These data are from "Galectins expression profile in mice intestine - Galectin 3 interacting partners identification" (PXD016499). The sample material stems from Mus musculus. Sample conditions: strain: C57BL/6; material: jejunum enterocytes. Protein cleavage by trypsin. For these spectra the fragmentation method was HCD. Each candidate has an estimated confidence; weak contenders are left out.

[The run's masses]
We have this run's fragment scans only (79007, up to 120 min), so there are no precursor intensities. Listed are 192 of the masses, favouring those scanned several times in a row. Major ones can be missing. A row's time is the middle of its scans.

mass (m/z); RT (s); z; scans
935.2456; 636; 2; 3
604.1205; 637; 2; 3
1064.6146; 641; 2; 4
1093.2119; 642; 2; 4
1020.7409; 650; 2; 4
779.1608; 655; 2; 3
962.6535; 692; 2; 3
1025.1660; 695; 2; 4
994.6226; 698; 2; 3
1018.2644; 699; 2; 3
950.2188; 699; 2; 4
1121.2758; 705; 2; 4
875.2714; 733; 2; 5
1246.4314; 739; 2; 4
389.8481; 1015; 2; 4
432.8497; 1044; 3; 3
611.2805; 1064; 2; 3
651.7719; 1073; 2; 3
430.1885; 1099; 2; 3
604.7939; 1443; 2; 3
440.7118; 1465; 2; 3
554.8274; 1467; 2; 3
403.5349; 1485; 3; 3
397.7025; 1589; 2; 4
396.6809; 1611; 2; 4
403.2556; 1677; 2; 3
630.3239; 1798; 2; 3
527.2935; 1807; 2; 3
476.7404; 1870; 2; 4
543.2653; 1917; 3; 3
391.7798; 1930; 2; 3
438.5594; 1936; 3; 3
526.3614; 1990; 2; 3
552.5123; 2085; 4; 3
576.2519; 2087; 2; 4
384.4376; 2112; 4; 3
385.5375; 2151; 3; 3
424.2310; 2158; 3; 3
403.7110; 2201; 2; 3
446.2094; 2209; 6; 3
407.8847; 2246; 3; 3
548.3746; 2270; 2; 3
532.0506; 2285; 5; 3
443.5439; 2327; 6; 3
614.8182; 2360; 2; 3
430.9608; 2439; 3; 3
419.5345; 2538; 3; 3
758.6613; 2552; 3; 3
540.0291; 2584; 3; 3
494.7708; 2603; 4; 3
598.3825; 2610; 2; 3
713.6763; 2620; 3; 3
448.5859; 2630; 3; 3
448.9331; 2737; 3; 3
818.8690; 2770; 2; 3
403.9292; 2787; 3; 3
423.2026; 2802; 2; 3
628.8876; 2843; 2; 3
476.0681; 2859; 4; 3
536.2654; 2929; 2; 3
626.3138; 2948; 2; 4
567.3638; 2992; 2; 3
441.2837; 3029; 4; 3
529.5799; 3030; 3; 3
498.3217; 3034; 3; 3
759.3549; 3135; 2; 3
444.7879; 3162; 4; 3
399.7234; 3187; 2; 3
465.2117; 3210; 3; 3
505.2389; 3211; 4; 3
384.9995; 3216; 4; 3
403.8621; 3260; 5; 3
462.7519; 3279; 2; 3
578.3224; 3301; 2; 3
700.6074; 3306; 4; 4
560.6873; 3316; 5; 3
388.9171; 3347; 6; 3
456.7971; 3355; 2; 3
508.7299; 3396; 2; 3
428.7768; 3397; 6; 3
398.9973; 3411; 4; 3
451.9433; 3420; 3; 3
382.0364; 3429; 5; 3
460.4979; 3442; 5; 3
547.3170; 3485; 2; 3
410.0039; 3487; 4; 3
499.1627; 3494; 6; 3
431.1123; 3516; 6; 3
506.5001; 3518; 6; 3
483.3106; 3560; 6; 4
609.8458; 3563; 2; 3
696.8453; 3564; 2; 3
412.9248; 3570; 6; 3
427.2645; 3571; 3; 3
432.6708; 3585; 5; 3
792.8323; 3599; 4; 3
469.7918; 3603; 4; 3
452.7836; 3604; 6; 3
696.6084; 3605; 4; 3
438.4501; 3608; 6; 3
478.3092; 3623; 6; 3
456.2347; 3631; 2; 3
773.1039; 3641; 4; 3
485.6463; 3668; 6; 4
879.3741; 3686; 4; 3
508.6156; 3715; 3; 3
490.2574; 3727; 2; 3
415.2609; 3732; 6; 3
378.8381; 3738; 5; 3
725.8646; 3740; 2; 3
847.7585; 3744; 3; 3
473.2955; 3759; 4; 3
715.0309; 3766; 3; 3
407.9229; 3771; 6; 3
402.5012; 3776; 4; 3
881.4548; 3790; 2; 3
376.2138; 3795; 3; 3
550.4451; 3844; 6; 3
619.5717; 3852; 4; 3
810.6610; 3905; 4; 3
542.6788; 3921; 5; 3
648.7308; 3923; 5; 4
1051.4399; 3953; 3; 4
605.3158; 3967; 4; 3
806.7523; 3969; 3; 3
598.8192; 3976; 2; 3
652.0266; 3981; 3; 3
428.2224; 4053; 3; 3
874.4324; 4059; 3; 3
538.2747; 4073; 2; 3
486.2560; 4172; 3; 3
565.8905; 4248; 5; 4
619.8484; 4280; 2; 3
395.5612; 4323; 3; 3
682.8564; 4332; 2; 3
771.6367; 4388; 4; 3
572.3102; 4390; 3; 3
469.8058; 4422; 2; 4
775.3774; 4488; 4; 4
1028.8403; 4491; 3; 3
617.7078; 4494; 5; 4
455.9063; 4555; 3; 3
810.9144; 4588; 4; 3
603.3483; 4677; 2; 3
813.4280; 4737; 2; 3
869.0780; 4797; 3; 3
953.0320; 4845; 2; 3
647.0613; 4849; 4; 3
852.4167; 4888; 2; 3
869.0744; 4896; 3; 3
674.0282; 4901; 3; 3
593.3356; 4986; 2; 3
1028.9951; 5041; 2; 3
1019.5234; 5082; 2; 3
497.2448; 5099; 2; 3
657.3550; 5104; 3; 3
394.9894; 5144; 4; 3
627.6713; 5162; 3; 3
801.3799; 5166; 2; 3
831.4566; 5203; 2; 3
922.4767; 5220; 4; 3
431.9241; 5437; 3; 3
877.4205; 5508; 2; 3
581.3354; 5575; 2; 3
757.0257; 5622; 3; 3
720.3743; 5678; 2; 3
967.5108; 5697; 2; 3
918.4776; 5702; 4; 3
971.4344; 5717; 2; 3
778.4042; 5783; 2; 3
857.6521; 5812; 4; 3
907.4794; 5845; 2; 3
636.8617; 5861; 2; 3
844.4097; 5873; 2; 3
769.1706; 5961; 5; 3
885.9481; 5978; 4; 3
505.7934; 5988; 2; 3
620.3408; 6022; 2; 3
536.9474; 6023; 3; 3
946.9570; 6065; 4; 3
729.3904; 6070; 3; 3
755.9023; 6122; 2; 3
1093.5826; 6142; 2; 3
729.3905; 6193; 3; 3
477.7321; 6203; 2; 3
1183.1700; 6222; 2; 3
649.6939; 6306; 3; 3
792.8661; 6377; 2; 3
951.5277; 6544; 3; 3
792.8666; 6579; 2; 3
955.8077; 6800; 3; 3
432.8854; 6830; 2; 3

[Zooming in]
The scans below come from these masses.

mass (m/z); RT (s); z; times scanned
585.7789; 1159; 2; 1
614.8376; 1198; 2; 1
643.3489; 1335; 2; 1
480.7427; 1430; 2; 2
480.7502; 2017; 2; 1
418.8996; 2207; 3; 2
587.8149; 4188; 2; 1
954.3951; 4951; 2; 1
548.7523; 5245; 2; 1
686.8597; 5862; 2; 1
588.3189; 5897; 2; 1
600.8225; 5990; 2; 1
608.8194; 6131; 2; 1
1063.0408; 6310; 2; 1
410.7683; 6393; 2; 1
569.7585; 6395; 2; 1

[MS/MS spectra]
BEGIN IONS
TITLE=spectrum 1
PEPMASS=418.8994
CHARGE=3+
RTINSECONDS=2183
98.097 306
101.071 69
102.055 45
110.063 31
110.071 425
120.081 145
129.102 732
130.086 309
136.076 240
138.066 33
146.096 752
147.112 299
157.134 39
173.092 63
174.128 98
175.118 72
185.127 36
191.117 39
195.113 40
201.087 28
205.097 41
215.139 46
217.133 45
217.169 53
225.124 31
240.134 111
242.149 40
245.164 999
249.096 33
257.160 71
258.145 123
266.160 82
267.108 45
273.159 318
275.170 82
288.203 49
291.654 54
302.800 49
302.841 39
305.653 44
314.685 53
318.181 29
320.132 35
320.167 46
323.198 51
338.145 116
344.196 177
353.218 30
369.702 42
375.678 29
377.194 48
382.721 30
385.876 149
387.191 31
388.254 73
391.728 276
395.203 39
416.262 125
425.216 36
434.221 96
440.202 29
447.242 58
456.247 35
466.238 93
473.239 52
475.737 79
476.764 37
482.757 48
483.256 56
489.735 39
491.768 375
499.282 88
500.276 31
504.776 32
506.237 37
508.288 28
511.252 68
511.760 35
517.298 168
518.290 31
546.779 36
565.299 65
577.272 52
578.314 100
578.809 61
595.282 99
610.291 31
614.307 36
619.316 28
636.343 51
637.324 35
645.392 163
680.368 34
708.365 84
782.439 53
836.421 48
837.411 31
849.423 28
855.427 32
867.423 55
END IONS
Shortlist:
- (+26)-VFAEHKEIQK 90%
Fragment matches: 98.097 -> a1, 101.071 -> immonium Q, 102.055 -> immonium E, 110.071 -> immonium H, 120.081 -> immonium F, 129.102 -> y1-18, 130.086 -> y1-17, 147.112 -> y1, 173.092 -> internal AE-28, 201.087 -> internal AE, 242.149 -> internal IQ, 245.164 -> a2, 249.096 -> internal EH-18, 257.160 -> y2-18, 258.145 -> y2-17, 266.160 -> internal HK, 267.108 -> internal EH, 273.159 -> b2, 275.170 -> y2, 305.653 -> b5^2+, 314.685 -> y5-17^2+, 320.132 -> internal AEH-18, 323.198 -> y5^2+, 338.145 -> internal AEH, 344.196 -> b3, 369.702 -> b6^2+, 377.194 -> internal EHK-18, 382.721 -> y6-18^2+, 388.254 -> y3, 391.728 -> y6^2+, 395.203 -> internal EHK, 425.216 -> b7-18^2+, 434.221 -> b7^2+, 447.242 -> y7-18^2+, 456.247 -> y7^2+, 466.238 -> internal AEHK, 473.239 -> b4, 482.757 -> y8-18^2+, 483.256 -> y8-17^2+, 491.768 -> y8^2+, 499.282 -> y4-18, 500.276 -> y4-17, 508.288 -> internal HKEI, 517.298 -> y4, 565.299 -> y9^2+, 610.291 -> b5, 645.392 -> y5, 782.439 -> y6, 849.423 -> b7-18, 867.423 -> b7

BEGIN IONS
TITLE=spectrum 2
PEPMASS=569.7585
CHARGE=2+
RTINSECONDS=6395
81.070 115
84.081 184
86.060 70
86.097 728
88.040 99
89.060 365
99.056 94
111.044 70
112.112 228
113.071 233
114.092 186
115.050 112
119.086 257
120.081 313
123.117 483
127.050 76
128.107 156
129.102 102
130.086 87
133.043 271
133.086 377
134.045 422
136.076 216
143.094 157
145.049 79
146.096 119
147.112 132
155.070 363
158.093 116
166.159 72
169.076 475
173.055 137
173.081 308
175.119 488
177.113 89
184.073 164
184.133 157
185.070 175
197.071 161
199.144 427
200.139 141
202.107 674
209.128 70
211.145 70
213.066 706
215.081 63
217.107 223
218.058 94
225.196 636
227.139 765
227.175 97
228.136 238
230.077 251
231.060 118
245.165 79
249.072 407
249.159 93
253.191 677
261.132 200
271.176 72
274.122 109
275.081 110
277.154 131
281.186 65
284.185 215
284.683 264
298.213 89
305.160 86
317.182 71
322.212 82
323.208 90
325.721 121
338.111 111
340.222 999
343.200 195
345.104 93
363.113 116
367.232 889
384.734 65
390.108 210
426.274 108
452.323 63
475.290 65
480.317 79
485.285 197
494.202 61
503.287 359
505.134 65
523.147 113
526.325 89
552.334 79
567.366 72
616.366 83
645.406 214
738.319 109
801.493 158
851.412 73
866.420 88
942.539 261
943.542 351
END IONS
Shortlist:
- (ac)-ALLYLC(cam)GGDD 85%
Fragment matches: 86.060 -> a1, 86.097 -> immonium L/I, 88.040 -> immonium D, 133.043 -> immonium C(cam), 134.045 -> y1, 136.076 -> immonium Y, 199.144 -> a2, 209.128 -> b2-18, 227.139 -> b2, 230.077 -> internal GGD, 231.060 -> y2-18, 249.072 -> y2, 275.081 -> internal C(cam)GG, 322.212 -> b3-18, 340.222 -> b3, 345.104 -> y4-18, 363.113 -> y4, 390.108 -> internal C(cam)GGD, 475.290 -> a4, 494.202 -> internal YLC(cam)G, 503.287 -> b4, 505.134 -> y5-18, 523.147 -> y5, 616.366 -> b5

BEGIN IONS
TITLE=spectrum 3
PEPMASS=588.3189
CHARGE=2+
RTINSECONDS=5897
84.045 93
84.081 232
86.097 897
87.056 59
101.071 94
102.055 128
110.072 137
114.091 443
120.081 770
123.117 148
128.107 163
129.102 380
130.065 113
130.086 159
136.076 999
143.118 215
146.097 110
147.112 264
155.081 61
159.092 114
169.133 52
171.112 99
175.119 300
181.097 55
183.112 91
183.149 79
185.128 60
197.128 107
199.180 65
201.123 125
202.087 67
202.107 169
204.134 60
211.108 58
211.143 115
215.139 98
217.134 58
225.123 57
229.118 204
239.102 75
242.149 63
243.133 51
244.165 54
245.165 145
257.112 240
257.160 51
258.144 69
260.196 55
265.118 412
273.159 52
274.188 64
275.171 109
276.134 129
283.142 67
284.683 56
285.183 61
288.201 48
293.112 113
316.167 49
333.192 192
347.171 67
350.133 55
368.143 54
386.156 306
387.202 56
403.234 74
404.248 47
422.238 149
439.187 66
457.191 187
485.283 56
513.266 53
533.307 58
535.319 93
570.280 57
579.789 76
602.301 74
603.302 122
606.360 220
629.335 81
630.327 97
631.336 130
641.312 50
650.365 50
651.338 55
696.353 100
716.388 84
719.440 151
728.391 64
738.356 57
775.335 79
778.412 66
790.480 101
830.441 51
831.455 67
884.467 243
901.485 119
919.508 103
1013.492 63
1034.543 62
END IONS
Shortlist:
- (ac)-VDEAIALFQK 85%
Fragment matches: 84.045 -> immonium E-18, 84.081 -> immonium K-17, 86.097 -> immonium L/I, 101.071 -> immonium Q, 102.055 -> immonium E, 114.091 -> a1, 120.081 -> immonium F, 129.102 -> y1-18, 130.086 -> y1-17, 147.112 -> y1, 229.118 -> a2, 239.102 -> b2-18, 257.112 -> b2, 257.160 -> y2-18, 258.144 -> y2-17, 275.171 -> y2, 368.143 -> b3-18, 386.156 -> b3, 422.238 -> y3, 457.191 -> b4, 535.319 -> y4, 570.280 -> b5, 606.360 -> y5, 641.312 -> b6, 719.440 -> y6, 790.480 -> y7, 1034.543 -> y9

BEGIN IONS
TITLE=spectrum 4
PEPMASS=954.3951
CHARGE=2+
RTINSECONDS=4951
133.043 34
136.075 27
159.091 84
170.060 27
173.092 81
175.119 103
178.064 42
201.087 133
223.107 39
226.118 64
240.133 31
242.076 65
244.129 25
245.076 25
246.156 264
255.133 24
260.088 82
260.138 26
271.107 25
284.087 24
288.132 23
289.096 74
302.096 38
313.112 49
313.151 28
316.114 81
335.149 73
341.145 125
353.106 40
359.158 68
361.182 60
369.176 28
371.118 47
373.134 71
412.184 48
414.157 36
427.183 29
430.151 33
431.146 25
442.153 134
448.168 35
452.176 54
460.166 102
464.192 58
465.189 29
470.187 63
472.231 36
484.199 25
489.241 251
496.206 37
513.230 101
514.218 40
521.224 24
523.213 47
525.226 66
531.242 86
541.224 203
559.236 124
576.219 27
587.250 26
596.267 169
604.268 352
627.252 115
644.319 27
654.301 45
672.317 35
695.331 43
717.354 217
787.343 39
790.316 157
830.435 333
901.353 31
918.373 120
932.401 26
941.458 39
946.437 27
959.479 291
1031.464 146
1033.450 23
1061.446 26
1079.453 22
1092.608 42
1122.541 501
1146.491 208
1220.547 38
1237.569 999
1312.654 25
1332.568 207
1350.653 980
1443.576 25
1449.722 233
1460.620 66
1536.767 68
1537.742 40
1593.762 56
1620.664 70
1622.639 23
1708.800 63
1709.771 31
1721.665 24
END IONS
Shortlist:
- WTC(cam)QWDLQYYEC(cam)R 99%
Fragment matches: 133.043 -> immonium C(cam), 136.075 -> immonium Y, 159.091 -> immonium W, 175.119 -> y1, 260.138 -> a2, 288.132 -> b2, 335.149 -> y2, 430.151 -> b3-18, 448.168 -> b3, 464.192 -> y3, 576.219 -> b4, 627.252 -> y4, 790.316 -> y5, 901.353 -> y6-17, 918.373 -> y6, 1031.464 -> y7, 1146.491 -> y8, 1332.568 -> y9, 1443.576 -> y10-17, 1460.620 -> y10, 1620.664 -> y11
Further peaks fit a co-eluting peptide: AEDGSVIDYELIDQDAR, 2+, precursor 954.95. Ions: 201.087 -> b2, 246.156 -> y2, 316.114 -> b3, 361.182 -> y3, 373.134 -> b4, 460.166 -> b5, 489.241 -> y4, 559.236 -> b6, 604.268 -> y5, 672.317 -> b7, 717.354 -> y6, 787.343 -> b8, 830.435 -> y7, 959.479 -> y8, 1079.453 -> b10, 1122.541 -> y9, 1237.569 -> y10, 1350.653 -> y11, 1449.722 -> y12, 1593.762 -> y14, 1708.800 -> y15

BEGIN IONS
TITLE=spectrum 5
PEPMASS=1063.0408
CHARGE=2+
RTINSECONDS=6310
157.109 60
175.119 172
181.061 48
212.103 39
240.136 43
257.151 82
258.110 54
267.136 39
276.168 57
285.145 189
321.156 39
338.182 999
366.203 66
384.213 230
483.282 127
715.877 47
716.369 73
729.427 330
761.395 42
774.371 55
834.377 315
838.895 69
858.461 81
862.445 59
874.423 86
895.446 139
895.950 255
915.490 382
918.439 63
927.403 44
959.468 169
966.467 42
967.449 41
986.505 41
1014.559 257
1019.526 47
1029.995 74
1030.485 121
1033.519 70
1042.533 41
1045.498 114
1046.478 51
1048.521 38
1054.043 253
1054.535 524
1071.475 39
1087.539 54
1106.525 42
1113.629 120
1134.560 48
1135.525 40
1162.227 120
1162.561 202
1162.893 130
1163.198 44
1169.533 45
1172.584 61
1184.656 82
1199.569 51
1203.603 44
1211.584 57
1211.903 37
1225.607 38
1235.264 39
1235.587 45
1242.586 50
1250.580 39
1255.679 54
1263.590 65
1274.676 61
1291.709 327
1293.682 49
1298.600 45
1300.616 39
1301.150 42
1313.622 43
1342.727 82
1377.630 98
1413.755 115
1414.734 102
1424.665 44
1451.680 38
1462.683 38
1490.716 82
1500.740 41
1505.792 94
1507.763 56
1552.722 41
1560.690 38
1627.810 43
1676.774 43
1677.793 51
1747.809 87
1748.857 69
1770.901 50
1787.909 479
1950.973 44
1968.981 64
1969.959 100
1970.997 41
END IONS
Shortlist:
- RPLVVVYYSVDFSFDYR 90%
Fragment matches: 157.109 -> y1-18, 175.119 -> y1, 321.156 -> y2-17, 338.182 -> y2, 834.377 -> y6, 1054.043 -> prec-18^2+, 1054.535 -> prec-17^2+, 1135.525 -> y9, 1274.676 -> b11-17, 1291.709 -> b11, 1560.690 -> y12, 1770.901 -> b15-17, 1787.909 -> b15, 1950.973 -> b16, 1968.981 -> y16
Further peaks fit a co-eluting peptide: ILTVEDHYYEGGIGEAVSAAVVGEPGVTVTR, 3+, precursor 1063.54. Ions: 276.168 -> y2, 729.427 -> y7, 915.490 -> y9, 1014.559 -> y10, 1113.629 -> y11, 1263.590 -> b10, 1377.630 -> b12, 1490.716 -> b13

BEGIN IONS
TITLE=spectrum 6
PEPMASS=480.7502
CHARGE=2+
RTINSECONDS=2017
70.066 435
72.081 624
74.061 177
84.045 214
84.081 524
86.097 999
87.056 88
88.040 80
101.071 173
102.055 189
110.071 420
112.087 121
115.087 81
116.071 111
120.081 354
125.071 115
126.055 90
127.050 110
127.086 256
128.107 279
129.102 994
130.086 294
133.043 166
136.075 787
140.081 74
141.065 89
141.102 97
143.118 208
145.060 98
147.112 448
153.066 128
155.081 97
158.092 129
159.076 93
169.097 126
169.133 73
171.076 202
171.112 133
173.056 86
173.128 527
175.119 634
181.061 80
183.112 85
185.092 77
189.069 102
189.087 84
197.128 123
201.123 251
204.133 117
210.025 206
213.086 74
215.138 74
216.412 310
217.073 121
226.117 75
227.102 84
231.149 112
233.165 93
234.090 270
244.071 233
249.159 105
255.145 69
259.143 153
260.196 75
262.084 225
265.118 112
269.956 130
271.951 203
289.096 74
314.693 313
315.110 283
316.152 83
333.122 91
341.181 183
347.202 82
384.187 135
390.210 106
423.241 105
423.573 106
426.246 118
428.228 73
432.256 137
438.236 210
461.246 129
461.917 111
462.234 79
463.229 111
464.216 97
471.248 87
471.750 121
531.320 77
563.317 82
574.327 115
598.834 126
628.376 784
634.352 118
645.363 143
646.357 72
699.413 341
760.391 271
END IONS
Shortlist:
- C(cam)TAPVSGLR 98%
Fragment matches: 70.066 -> immonium P, 72.081 -> immonium V, 74.061 -> immonium T, 86.097 -> immonium L/I, 112.087 -> immonium R-17, 133.043 -> a1, 158.092 -> y1-17, 175.119 -> y1, 234.090 -> a2, 262.084 -> b2, 314.693 -> y6^2+, 315.110 -> b3-18, 333.122 -> b3, 341.181 -> internal PVSG, 432.256 -> y4, 531.320 -> y5, 628.376 -> y6, 699.413 -> y7

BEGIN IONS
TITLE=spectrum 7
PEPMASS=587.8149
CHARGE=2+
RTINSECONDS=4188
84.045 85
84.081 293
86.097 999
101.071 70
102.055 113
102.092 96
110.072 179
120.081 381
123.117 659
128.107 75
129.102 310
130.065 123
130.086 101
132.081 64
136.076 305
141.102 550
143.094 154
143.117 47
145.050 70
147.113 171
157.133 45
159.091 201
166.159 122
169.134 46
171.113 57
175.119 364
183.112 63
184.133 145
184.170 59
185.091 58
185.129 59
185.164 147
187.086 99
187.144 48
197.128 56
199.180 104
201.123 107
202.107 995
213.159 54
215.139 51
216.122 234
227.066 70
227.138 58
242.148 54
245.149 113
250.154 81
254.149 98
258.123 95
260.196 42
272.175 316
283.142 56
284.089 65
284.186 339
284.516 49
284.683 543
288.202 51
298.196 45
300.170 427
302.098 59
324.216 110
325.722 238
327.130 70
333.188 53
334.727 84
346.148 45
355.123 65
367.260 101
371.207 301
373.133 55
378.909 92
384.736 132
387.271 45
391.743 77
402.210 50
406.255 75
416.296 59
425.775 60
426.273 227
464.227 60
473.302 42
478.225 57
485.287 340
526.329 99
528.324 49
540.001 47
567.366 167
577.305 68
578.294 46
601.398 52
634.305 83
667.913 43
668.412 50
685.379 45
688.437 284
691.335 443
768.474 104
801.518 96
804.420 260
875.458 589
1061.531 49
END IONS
Shortlist:
- IWALGGVTSDR 99%
Fragment matches: 86.097 -> immonium L/I, 159.091 -> immonium W, 175.119 -> y1, 242.148 -> internal ALG, 272.175 -> a2, 300.170 -> b2, 371.207 -> b3, 478.225 -> y4, 691.335 -> y7, 804.420 -> y8, 875.458 -> y9, 1061.531 -> y10
Further peaks fit a co-eluting peptide: EDGAISTIVLR, 2+, precursor 587.33. Ions: 288.202 -> y2, 302.098 -> b3, 373.133 -> b4, 387.271 -> y3, 688.437 -> y6, 801.518 -> y7

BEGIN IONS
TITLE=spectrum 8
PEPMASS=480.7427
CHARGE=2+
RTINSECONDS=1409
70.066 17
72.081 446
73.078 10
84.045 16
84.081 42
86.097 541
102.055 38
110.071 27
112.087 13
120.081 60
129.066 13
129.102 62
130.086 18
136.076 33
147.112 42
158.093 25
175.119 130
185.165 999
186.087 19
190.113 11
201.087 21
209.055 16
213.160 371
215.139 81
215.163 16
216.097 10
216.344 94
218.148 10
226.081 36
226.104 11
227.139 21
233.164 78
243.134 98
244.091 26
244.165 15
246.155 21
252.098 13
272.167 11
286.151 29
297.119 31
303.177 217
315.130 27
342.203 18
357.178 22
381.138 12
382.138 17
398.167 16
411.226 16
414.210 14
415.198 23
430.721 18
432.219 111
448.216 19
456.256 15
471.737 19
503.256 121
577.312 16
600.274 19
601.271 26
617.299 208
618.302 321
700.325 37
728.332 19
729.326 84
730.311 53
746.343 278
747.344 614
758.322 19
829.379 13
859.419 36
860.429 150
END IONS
Shortlist:
- TLEAENQR 50%
- TLEANEQR 45%
The peaks leave doubt about the order of one residue pair.
Fragment matches, taking the likeliest candidate: 84.045 -> immonium E-18, 86.097 -> immonium L/I, 102.055 -> immonium E, 112.087 -> immonium R-17, 158.093 -> y1-17, 175.119 -> y1, 215.139 -> b2, 286.151 -> y2-17, 297.119 -> internal AEN-18, 303.177 -> y2, 315.130 -> internal AEN, 471.737 -> prec-18^2+, 600.274 -> y5-17, 617.299 -> y5, 728.332 -> y6-18, 746.343 -> y6, 859.419 -> y7

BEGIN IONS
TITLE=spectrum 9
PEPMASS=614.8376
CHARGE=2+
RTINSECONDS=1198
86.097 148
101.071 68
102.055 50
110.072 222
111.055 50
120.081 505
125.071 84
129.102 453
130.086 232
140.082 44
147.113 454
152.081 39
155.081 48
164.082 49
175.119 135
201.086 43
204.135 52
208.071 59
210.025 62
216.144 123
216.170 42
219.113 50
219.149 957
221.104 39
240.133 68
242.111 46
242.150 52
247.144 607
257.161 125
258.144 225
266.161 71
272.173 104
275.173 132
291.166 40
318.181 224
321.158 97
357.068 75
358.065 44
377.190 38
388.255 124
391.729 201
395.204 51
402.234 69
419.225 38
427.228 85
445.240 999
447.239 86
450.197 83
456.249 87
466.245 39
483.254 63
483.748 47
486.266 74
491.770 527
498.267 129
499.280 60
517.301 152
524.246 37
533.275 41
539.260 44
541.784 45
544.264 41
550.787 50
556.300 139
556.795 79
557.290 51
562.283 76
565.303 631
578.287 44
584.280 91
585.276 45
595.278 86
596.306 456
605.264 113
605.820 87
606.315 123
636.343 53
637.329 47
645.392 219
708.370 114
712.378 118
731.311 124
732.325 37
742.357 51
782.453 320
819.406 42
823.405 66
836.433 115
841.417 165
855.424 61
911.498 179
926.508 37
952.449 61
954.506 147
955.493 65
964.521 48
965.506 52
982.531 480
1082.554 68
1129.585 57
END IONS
Relative to scan 1, the neutral mass is about 26.02 Da lighter. The peaks in common include scan 1's y3, y4, y5, y6, y6^2+, y7^2+, y8^2+ and y9^2+. Shifted by that mass: scan 1's b2 to 247.144, b3 to 318.181, b5 to 584.280, b7 to 841.417.
Shortlist:
- VFAEHKEIQK 99%
Fragment matches: 86.097 -> immonium L/I, 101.071 -> immonium Q, 102.055 -> immonium E, 110.072 -> immonium H, 120.081 -> immonium F, 129.102 -> y1-18, 130.086 -> y1-17, 147.113 -> y1, 201.086 -> internal AE, 219.113 -> internal FA, 219.149 -> a2, 242.150 -> internal IQ, 247.144 -> b2, 257.161 -> y2-18, 258.144 -> y2-17, 266.161 -> internal HK, 275.173 -> y2, 318.181 -> b3, 377.190 -> internal EHK-18, 388.255 -> y3, 391.729 -> y6^2+, 395.204 -> internal EHK, 447.239 -> y7-18^2+, 456.249 -> y7^2+, 483.254 -> y8-17^2+, 491.770 -> y8^2+, 499.280 -> y4-18, 517.301 -> y4, 524.246 -> internal EHKE, 533.275 -> b9-17^2+, 541.784 -> b9^2+, 556.300 -> y9-18^2+, 556.795 -> y9-17^2+, 565.303 -> y9^2+, 584.280 -> b5, 645.392 -> y5, 712.378 -> b6, 782.453 -> y6, 823.405 -> b7-18, 841.417 -> b7, 911.498 -> y7, 926.508 -> a8, 954.506 -> b8, 964.521 -> y8-18, 965.506 -> y8-17, 982.531 -> y8, 1082.554 -> b9, 1129.585 -> y9

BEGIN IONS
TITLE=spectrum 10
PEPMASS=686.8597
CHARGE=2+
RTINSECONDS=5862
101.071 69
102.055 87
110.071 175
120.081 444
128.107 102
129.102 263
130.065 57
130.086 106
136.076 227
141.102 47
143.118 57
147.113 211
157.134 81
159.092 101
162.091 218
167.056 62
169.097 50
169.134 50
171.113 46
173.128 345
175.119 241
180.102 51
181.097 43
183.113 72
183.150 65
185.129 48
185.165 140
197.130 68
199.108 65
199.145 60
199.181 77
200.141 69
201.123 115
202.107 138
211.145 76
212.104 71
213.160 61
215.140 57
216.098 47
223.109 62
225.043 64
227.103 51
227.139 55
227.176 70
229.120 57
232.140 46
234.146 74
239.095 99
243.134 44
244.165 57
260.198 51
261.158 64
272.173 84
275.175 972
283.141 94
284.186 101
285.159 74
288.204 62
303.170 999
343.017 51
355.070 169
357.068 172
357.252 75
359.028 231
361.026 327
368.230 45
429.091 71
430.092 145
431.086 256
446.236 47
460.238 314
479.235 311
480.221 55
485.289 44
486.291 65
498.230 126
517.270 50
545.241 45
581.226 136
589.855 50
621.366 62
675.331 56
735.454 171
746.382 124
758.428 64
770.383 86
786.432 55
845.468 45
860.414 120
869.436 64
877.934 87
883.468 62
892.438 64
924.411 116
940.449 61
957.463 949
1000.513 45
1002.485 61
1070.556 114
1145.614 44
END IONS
Shortlist:
- (ac)-FLIPNASQPESK 75%
Fragment matches: 101.071 -> immonium Q, 102.055 -> immonium E, 120.081 -> immonium F, 129.102 -> y1-18, 130.086 -> y1-17, 147.113 -> y1, 162.091 -> a1, 183.150 -> internal IP-28, 199.108 -> internal PE-28, 199.181 -> internal LI-28, 211.145 -> internal IP, 212.104 -> internal PN, 216.098 -> internal SQ, 227.103 -> internal PE, 227.176 -> internal LI, 234.146 -> y2, 275.175 -> a2, 283.141 -> internal PNA, 285.159 -> b2-18, 303.170 -> b2, 460.238 -> y4, 479.235 -> y9^2+, 498.230 -> internal PNASQ, 675.331 -> y6, 860.414 -> y8, 940.449 -> y9-17, 957.463 -> y9, 1070.556 -> y10

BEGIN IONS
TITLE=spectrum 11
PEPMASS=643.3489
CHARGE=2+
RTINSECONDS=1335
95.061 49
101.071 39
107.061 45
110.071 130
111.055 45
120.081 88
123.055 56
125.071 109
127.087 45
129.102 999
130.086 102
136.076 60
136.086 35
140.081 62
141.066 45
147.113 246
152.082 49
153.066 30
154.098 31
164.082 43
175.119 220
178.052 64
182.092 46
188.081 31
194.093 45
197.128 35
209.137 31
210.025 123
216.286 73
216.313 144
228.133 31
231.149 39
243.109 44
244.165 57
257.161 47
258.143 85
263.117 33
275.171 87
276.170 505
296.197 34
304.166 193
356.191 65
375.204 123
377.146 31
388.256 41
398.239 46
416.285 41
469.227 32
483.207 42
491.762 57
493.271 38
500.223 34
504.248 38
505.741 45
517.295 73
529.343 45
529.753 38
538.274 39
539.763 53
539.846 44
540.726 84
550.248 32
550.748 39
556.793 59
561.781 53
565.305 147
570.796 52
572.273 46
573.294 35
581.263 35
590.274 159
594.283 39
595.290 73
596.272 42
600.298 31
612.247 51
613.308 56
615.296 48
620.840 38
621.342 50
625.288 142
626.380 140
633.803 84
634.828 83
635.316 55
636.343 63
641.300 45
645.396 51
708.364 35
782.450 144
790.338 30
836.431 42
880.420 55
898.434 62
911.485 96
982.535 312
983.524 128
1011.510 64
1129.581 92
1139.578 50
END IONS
Compared with scan 9, the neutral mass is about 57.02 Da heavier. Shared peaks include scan 9's y4, y5, y6, y7, y8, y8^2+, y9 and y9^2+. Moved by the same mass: scan 9's b2 to 304.166, b3 to 375.204, b5 to 641.300, b7 to 898.434, b8 to 1011.510.
Shortlist:
- (cam)-VFAEHKEIQK 85%
Fragment matches: 101.071 -> immonium Q, 110.071 -> immonium H, 120.081 -> immonium F, 129.102 -> a1, 130.086 -> y1-17, 147.113 -> y1, 257.161 -> y2-18, 258.143 -> y2-17, 275.171 -> y2, 276.170 -> a2, 304.166 -> b2, 375.204 -> b3, 388.256 -> y3, 491.762 -> y8^2+, 504.248 -> b4, 517.295 -> y4, 556.793 -> y9-17^2+, 561.781 -> b9-17^2+, 565.305 -> y9^2+, 613.308 -> a5, 634.828 -> prec-17^2+, 641.300 -> b5, 645.396 -> y5, 782.450 -> y6, 880.420 -> b7-18, 898.434 -> b7, 911.485 -> y7, 982.535 -> y8, 983.524 -> a8, 1011.510 -> b8, 1129.581 -> y9, 1139.578 -> b9

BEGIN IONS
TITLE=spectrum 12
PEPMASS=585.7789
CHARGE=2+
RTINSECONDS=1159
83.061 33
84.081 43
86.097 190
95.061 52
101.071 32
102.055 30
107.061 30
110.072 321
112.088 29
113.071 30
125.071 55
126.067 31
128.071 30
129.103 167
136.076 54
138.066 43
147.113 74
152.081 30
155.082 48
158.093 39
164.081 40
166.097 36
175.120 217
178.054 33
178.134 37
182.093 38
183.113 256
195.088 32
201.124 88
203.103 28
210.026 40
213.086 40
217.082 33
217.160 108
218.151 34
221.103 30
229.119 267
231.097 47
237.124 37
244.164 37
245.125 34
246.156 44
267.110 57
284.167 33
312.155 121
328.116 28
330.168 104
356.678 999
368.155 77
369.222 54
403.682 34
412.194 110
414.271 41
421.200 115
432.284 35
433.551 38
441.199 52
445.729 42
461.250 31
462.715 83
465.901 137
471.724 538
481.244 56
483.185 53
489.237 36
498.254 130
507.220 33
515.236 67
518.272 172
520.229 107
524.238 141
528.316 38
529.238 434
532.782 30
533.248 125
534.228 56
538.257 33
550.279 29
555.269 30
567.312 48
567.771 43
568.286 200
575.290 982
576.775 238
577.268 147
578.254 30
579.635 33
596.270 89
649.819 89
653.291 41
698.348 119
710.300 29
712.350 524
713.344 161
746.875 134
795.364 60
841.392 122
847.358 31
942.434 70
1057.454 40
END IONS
Shortlist:
- IDTEHGGSQAR 99%
Fragment matches: 86.097 -> immonium L/I, 101.071 -> immonium Q, 102.055 -> immonium E, 110.072 -> immonium H, 112.088 -> immonium R-17, 158.093 -> y1-17, 175.120 -> y1, 195.088 -> internal HG, 201.124 -> a2, 203.103 -> internal TE-28, 213.086 -> internal TE-18, 217.082 -> internal DT, 229.119 -> b2, 231.097 -> internal TE, 246.156 -> y2, 267.110 -> internal EH, 312.155 -> b3-18, 330.168 -> b3, 356.678 -> y7^2+, 368.155 -> internal TEH, 412.194 -> y8-18^2+, 421.200 -> y8^2+, 441.199 -> b4-18, 461.250 -> y4, 462.715 -> y9-18^2+, 471.724 -> y9^2+, 483.185 -> internal DTEH, 518.272 -> y5, 520.229 -> y10-18^2+, 529.238 -> y10^2+, 575.290 -> y6, 576.775 -> prec-18^2+, 577.268 -> prec-17^2+, 578.254 -> b5-18, 596.270 -> b5, 653.291 -> b6, 712.350 -> y7, 841.392 -> y8, 942.434 -> y9

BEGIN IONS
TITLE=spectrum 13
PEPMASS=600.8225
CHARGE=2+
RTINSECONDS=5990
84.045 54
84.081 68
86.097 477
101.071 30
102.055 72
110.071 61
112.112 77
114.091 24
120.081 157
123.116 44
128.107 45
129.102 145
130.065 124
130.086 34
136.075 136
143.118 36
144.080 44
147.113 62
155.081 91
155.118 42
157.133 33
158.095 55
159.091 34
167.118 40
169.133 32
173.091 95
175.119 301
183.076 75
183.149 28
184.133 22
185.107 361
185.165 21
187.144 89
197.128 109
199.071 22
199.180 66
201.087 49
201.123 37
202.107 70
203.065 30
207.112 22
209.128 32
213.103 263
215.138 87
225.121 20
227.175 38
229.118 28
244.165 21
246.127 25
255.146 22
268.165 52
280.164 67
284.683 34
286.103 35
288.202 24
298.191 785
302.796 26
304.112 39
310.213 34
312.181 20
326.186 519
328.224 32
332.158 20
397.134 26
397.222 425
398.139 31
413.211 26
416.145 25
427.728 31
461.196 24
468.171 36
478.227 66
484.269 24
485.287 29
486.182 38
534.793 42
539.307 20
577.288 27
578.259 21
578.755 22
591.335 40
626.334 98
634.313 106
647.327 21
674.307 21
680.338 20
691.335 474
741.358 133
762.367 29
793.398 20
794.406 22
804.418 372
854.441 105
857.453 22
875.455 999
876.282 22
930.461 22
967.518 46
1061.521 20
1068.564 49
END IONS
Relative to scan 7, the neutral mass is about 26.02 Da heavier. Shared peaks include that scan's y1, y4, y7, y8 and y9. Moved by the same mass: scan 7's b2 to 326.186, b3 to 397.222.
Shortlist:
- (+26)-IWALGGVTSDR 85%
Fragment matches: 86.097 -> immonium L/I, 112.112 -> a1, 159.091 -> immonium W, 175.119 -> y1, 201.123 -> internal VT, 203.065 -> internal SD, 286.103 -> internal TSD-18, 298.191 -> a2, 304.112 -> internal TSD, 326.186 -> b2, 397.222 -> b3, 461.196 -> y4-17, 478.227 -> y4, 577.288 -> y5, 634.313 -> y6, 674.307 -> y7-17, 691.335 -> y7, 804.418 -> y8, 875.455 -> y9

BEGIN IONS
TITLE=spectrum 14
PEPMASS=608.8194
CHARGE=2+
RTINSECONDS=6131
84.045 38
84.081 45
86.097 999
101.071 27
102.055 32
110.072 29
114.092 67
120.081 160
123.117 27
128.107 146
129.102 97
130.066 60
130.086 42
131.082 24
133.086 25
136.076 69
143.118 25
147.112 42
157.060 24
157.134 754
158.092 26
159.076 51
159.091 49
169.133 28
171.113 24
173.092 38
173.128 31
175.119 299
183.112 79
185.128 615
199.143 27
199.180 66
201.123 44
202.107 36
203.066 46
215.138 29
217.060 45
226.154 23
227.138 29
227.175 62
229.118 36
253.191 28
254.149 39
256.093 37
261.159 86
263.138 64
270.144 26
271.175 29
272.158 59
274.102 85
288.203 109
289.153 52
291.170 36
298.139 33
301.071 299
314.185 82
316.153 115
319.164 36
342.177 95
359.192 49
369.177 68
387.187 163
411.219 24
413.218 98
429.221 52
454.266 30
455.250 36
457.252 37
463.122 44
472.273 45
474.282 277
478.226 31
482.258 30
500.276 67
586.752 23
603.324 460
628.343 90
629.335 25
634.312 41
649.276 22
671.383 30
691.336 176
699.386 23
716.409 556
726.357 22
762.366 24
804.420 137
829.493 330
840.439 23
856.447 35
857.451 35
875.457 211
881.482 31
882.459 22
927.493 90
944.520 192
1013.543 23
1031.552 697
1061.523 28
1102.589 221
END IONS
Against scan 7, the neutral mass is about 42.01 Da heavier. Recurring here: that scan's y1, y4, y7, y8 and y9. Moved by the same mass: that scan's b2 to 342.177, b3 to 413.218.
Shortlist:
- (ac)-IWALGGVTSDR 85%
Fragment matches: 86.097 -> immonium L/I, 128.107 -> a1, 158.092 -> y1-17, 159.091 -> immonium W, 175.119 -> y1, 289.153 -> y5^2+, 314.185 -> a2, 342.177 -> b2, 413.218 -> b3, 478.226 -> y4, 634.312 -> y6, 691.336 -> y7, 804.420 -> y8, 857.451 -> y9-18, 875.457 -> y9, 927.493 -> b9

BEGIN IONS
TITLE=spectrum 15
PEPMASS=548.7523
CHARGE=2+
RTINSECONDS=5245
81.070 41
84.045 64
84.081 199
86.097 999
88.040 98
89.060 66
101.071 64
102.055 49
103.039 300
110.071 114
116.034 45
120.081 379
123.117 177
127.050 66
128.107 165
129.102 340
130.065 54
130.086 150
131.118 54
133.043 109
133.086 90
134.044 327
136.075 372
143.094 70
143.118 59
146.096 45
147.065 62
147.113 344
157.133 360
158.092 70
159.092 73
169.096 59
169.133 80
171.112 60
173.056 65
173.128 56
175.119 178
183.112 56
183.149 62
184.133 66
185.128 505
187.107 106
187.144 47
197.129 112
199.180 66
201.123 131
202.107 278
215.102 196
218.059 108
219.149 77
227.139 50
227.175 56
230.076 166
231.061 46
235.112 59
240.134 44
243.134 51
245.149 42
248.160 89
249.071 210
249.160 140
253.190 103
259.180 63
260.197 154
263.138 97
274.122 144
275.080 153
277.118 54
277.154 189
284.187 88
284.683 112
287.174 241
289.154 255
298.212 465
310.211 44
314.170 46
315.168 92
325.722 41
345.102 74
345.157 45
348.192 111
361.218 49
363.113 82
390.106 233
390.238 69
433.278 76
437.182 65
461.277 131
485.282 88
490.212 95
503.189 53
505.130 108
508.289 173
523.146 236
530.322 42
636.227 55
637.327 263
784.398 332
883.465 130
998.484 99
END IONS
Relative to scan 2, this peptide measures about 42.01 Da lighter. Shared peaks include that scan's y1, y2, y4 and y5. Shifted by that mass: scan 2's b2 to 185.128, b3 to 298.212, b4 to 461.277.
Shortlist:
- ALLYLC(cam)GGDD 99%
Fragment matches: 86.097 -> immonium L/I, 88.040 -> immonium D, 116.034 -> y1-18, 133.043 -> immonium C(cam), 134.044 -> y1, 136.075 -> immonium Y, 157.133 -> a2, 185.128 -> b2, 230.076 -> internal GGD, 231.061 -> y2-18, 249.071 -> y2, 275.080 -> internal C(cam)GG, 298.212 -> b3, 345.102 -> y4-18, 363.113 -> y4, 390.106 -> internal C(cam)GGD, 390.238 -> internal LLY, 433.278 -> a4, 437.182 -> internal YLC(cam), 461.277 -> b4, 505.130 -> y5-18, 523.146 -> y5, 636.227 -> y6

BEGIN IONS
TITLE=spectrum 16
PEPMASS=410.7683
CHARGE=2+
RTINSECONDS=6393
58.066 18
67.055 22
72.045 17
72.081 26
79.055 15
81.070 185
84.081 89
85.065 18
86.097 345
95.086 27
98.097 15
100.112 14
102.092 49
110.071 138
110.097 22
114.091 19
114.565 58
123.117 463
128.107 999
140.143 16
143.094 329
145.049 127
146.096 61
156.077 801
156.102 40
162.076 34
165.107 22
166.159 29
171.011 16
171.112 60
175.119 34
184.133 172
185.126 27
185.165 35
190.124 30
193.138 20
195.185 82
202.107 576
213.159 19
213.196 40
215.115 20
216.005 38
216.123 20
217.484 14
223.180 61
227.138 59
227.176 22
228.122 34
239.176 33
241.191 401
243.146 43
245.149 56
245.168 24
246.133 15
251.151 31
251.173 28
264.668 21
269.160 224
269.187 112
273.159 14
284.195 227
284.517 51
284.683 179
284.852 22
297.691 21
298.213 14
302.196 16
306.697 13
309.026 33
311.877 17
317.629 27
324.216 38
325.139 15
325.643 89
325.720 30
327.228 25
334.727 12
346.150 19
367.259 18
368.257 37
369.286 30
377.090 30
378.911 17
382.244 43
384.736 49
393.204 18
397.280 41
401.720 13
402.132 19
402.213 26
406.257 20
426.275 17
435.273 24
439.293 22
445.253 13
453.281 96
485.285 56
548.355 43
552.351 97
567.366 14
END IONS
Shortlist:
- (ac)-LLVALLH 90%
Fragment matches: 72.081 -> immonium V, 86.097 -> immonium L/I, 110.071 -> immonium H, 128.107 -> a1, 156.077 -> y1, 156.102 -> b1, 171.112 -> internal VA, 185.126 -> internal AL, 185.165 -> internal LV-28, 213.159 -> internal LV, 227.176 -> internal LL, 241.191 -> a2, 251.151 -> y2-18, 251.173 -> b2-18, 269.160 -> y2, 269.187 -> b2, 284.195 -> internal LVA, 298.213 -> internal ALL, 368.257 -> b3, 382.244 -> y3, 397.280 -> internal LVAL, 435.273 -> y4-18, 439.293 -> b4, 453.281 -> y4, 552.351 -> y5

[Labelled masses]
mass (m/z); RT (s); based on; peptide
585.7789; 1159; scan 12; IDTEHGGSQAR
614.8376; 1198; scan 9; VFAEHKEIQK
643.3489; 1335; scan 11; (cam)-VFAEHKEIQK
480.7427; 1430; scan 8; TLEAENQR (uncertain)
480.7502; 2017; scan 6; C(cam)TAPVSGLR
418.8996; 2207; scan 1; (+26)-VFAEHKEIQK
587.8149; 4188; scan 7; IWALGGVTSDR
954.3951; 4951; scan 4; WTC(cam)QWDLQYYEC(cam)R
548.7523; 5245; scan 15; ALLYLC(cam)GGDD
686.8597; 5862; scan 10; (ac)-FLIPNASQPESK (uncertain)
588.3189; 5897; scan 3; (ac)-VDEAIALFQK
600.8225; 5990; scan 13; (+26)-IWALGGVTSDR
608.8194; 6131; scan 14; (ac)-IWALGGVTSDR
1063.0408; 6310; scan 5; RPLVVVYYSVDFSFDYR
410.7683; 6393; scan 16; (ac)-LLVALLH
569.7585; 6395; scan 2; (ac)-ALLYLC(cam)GGDD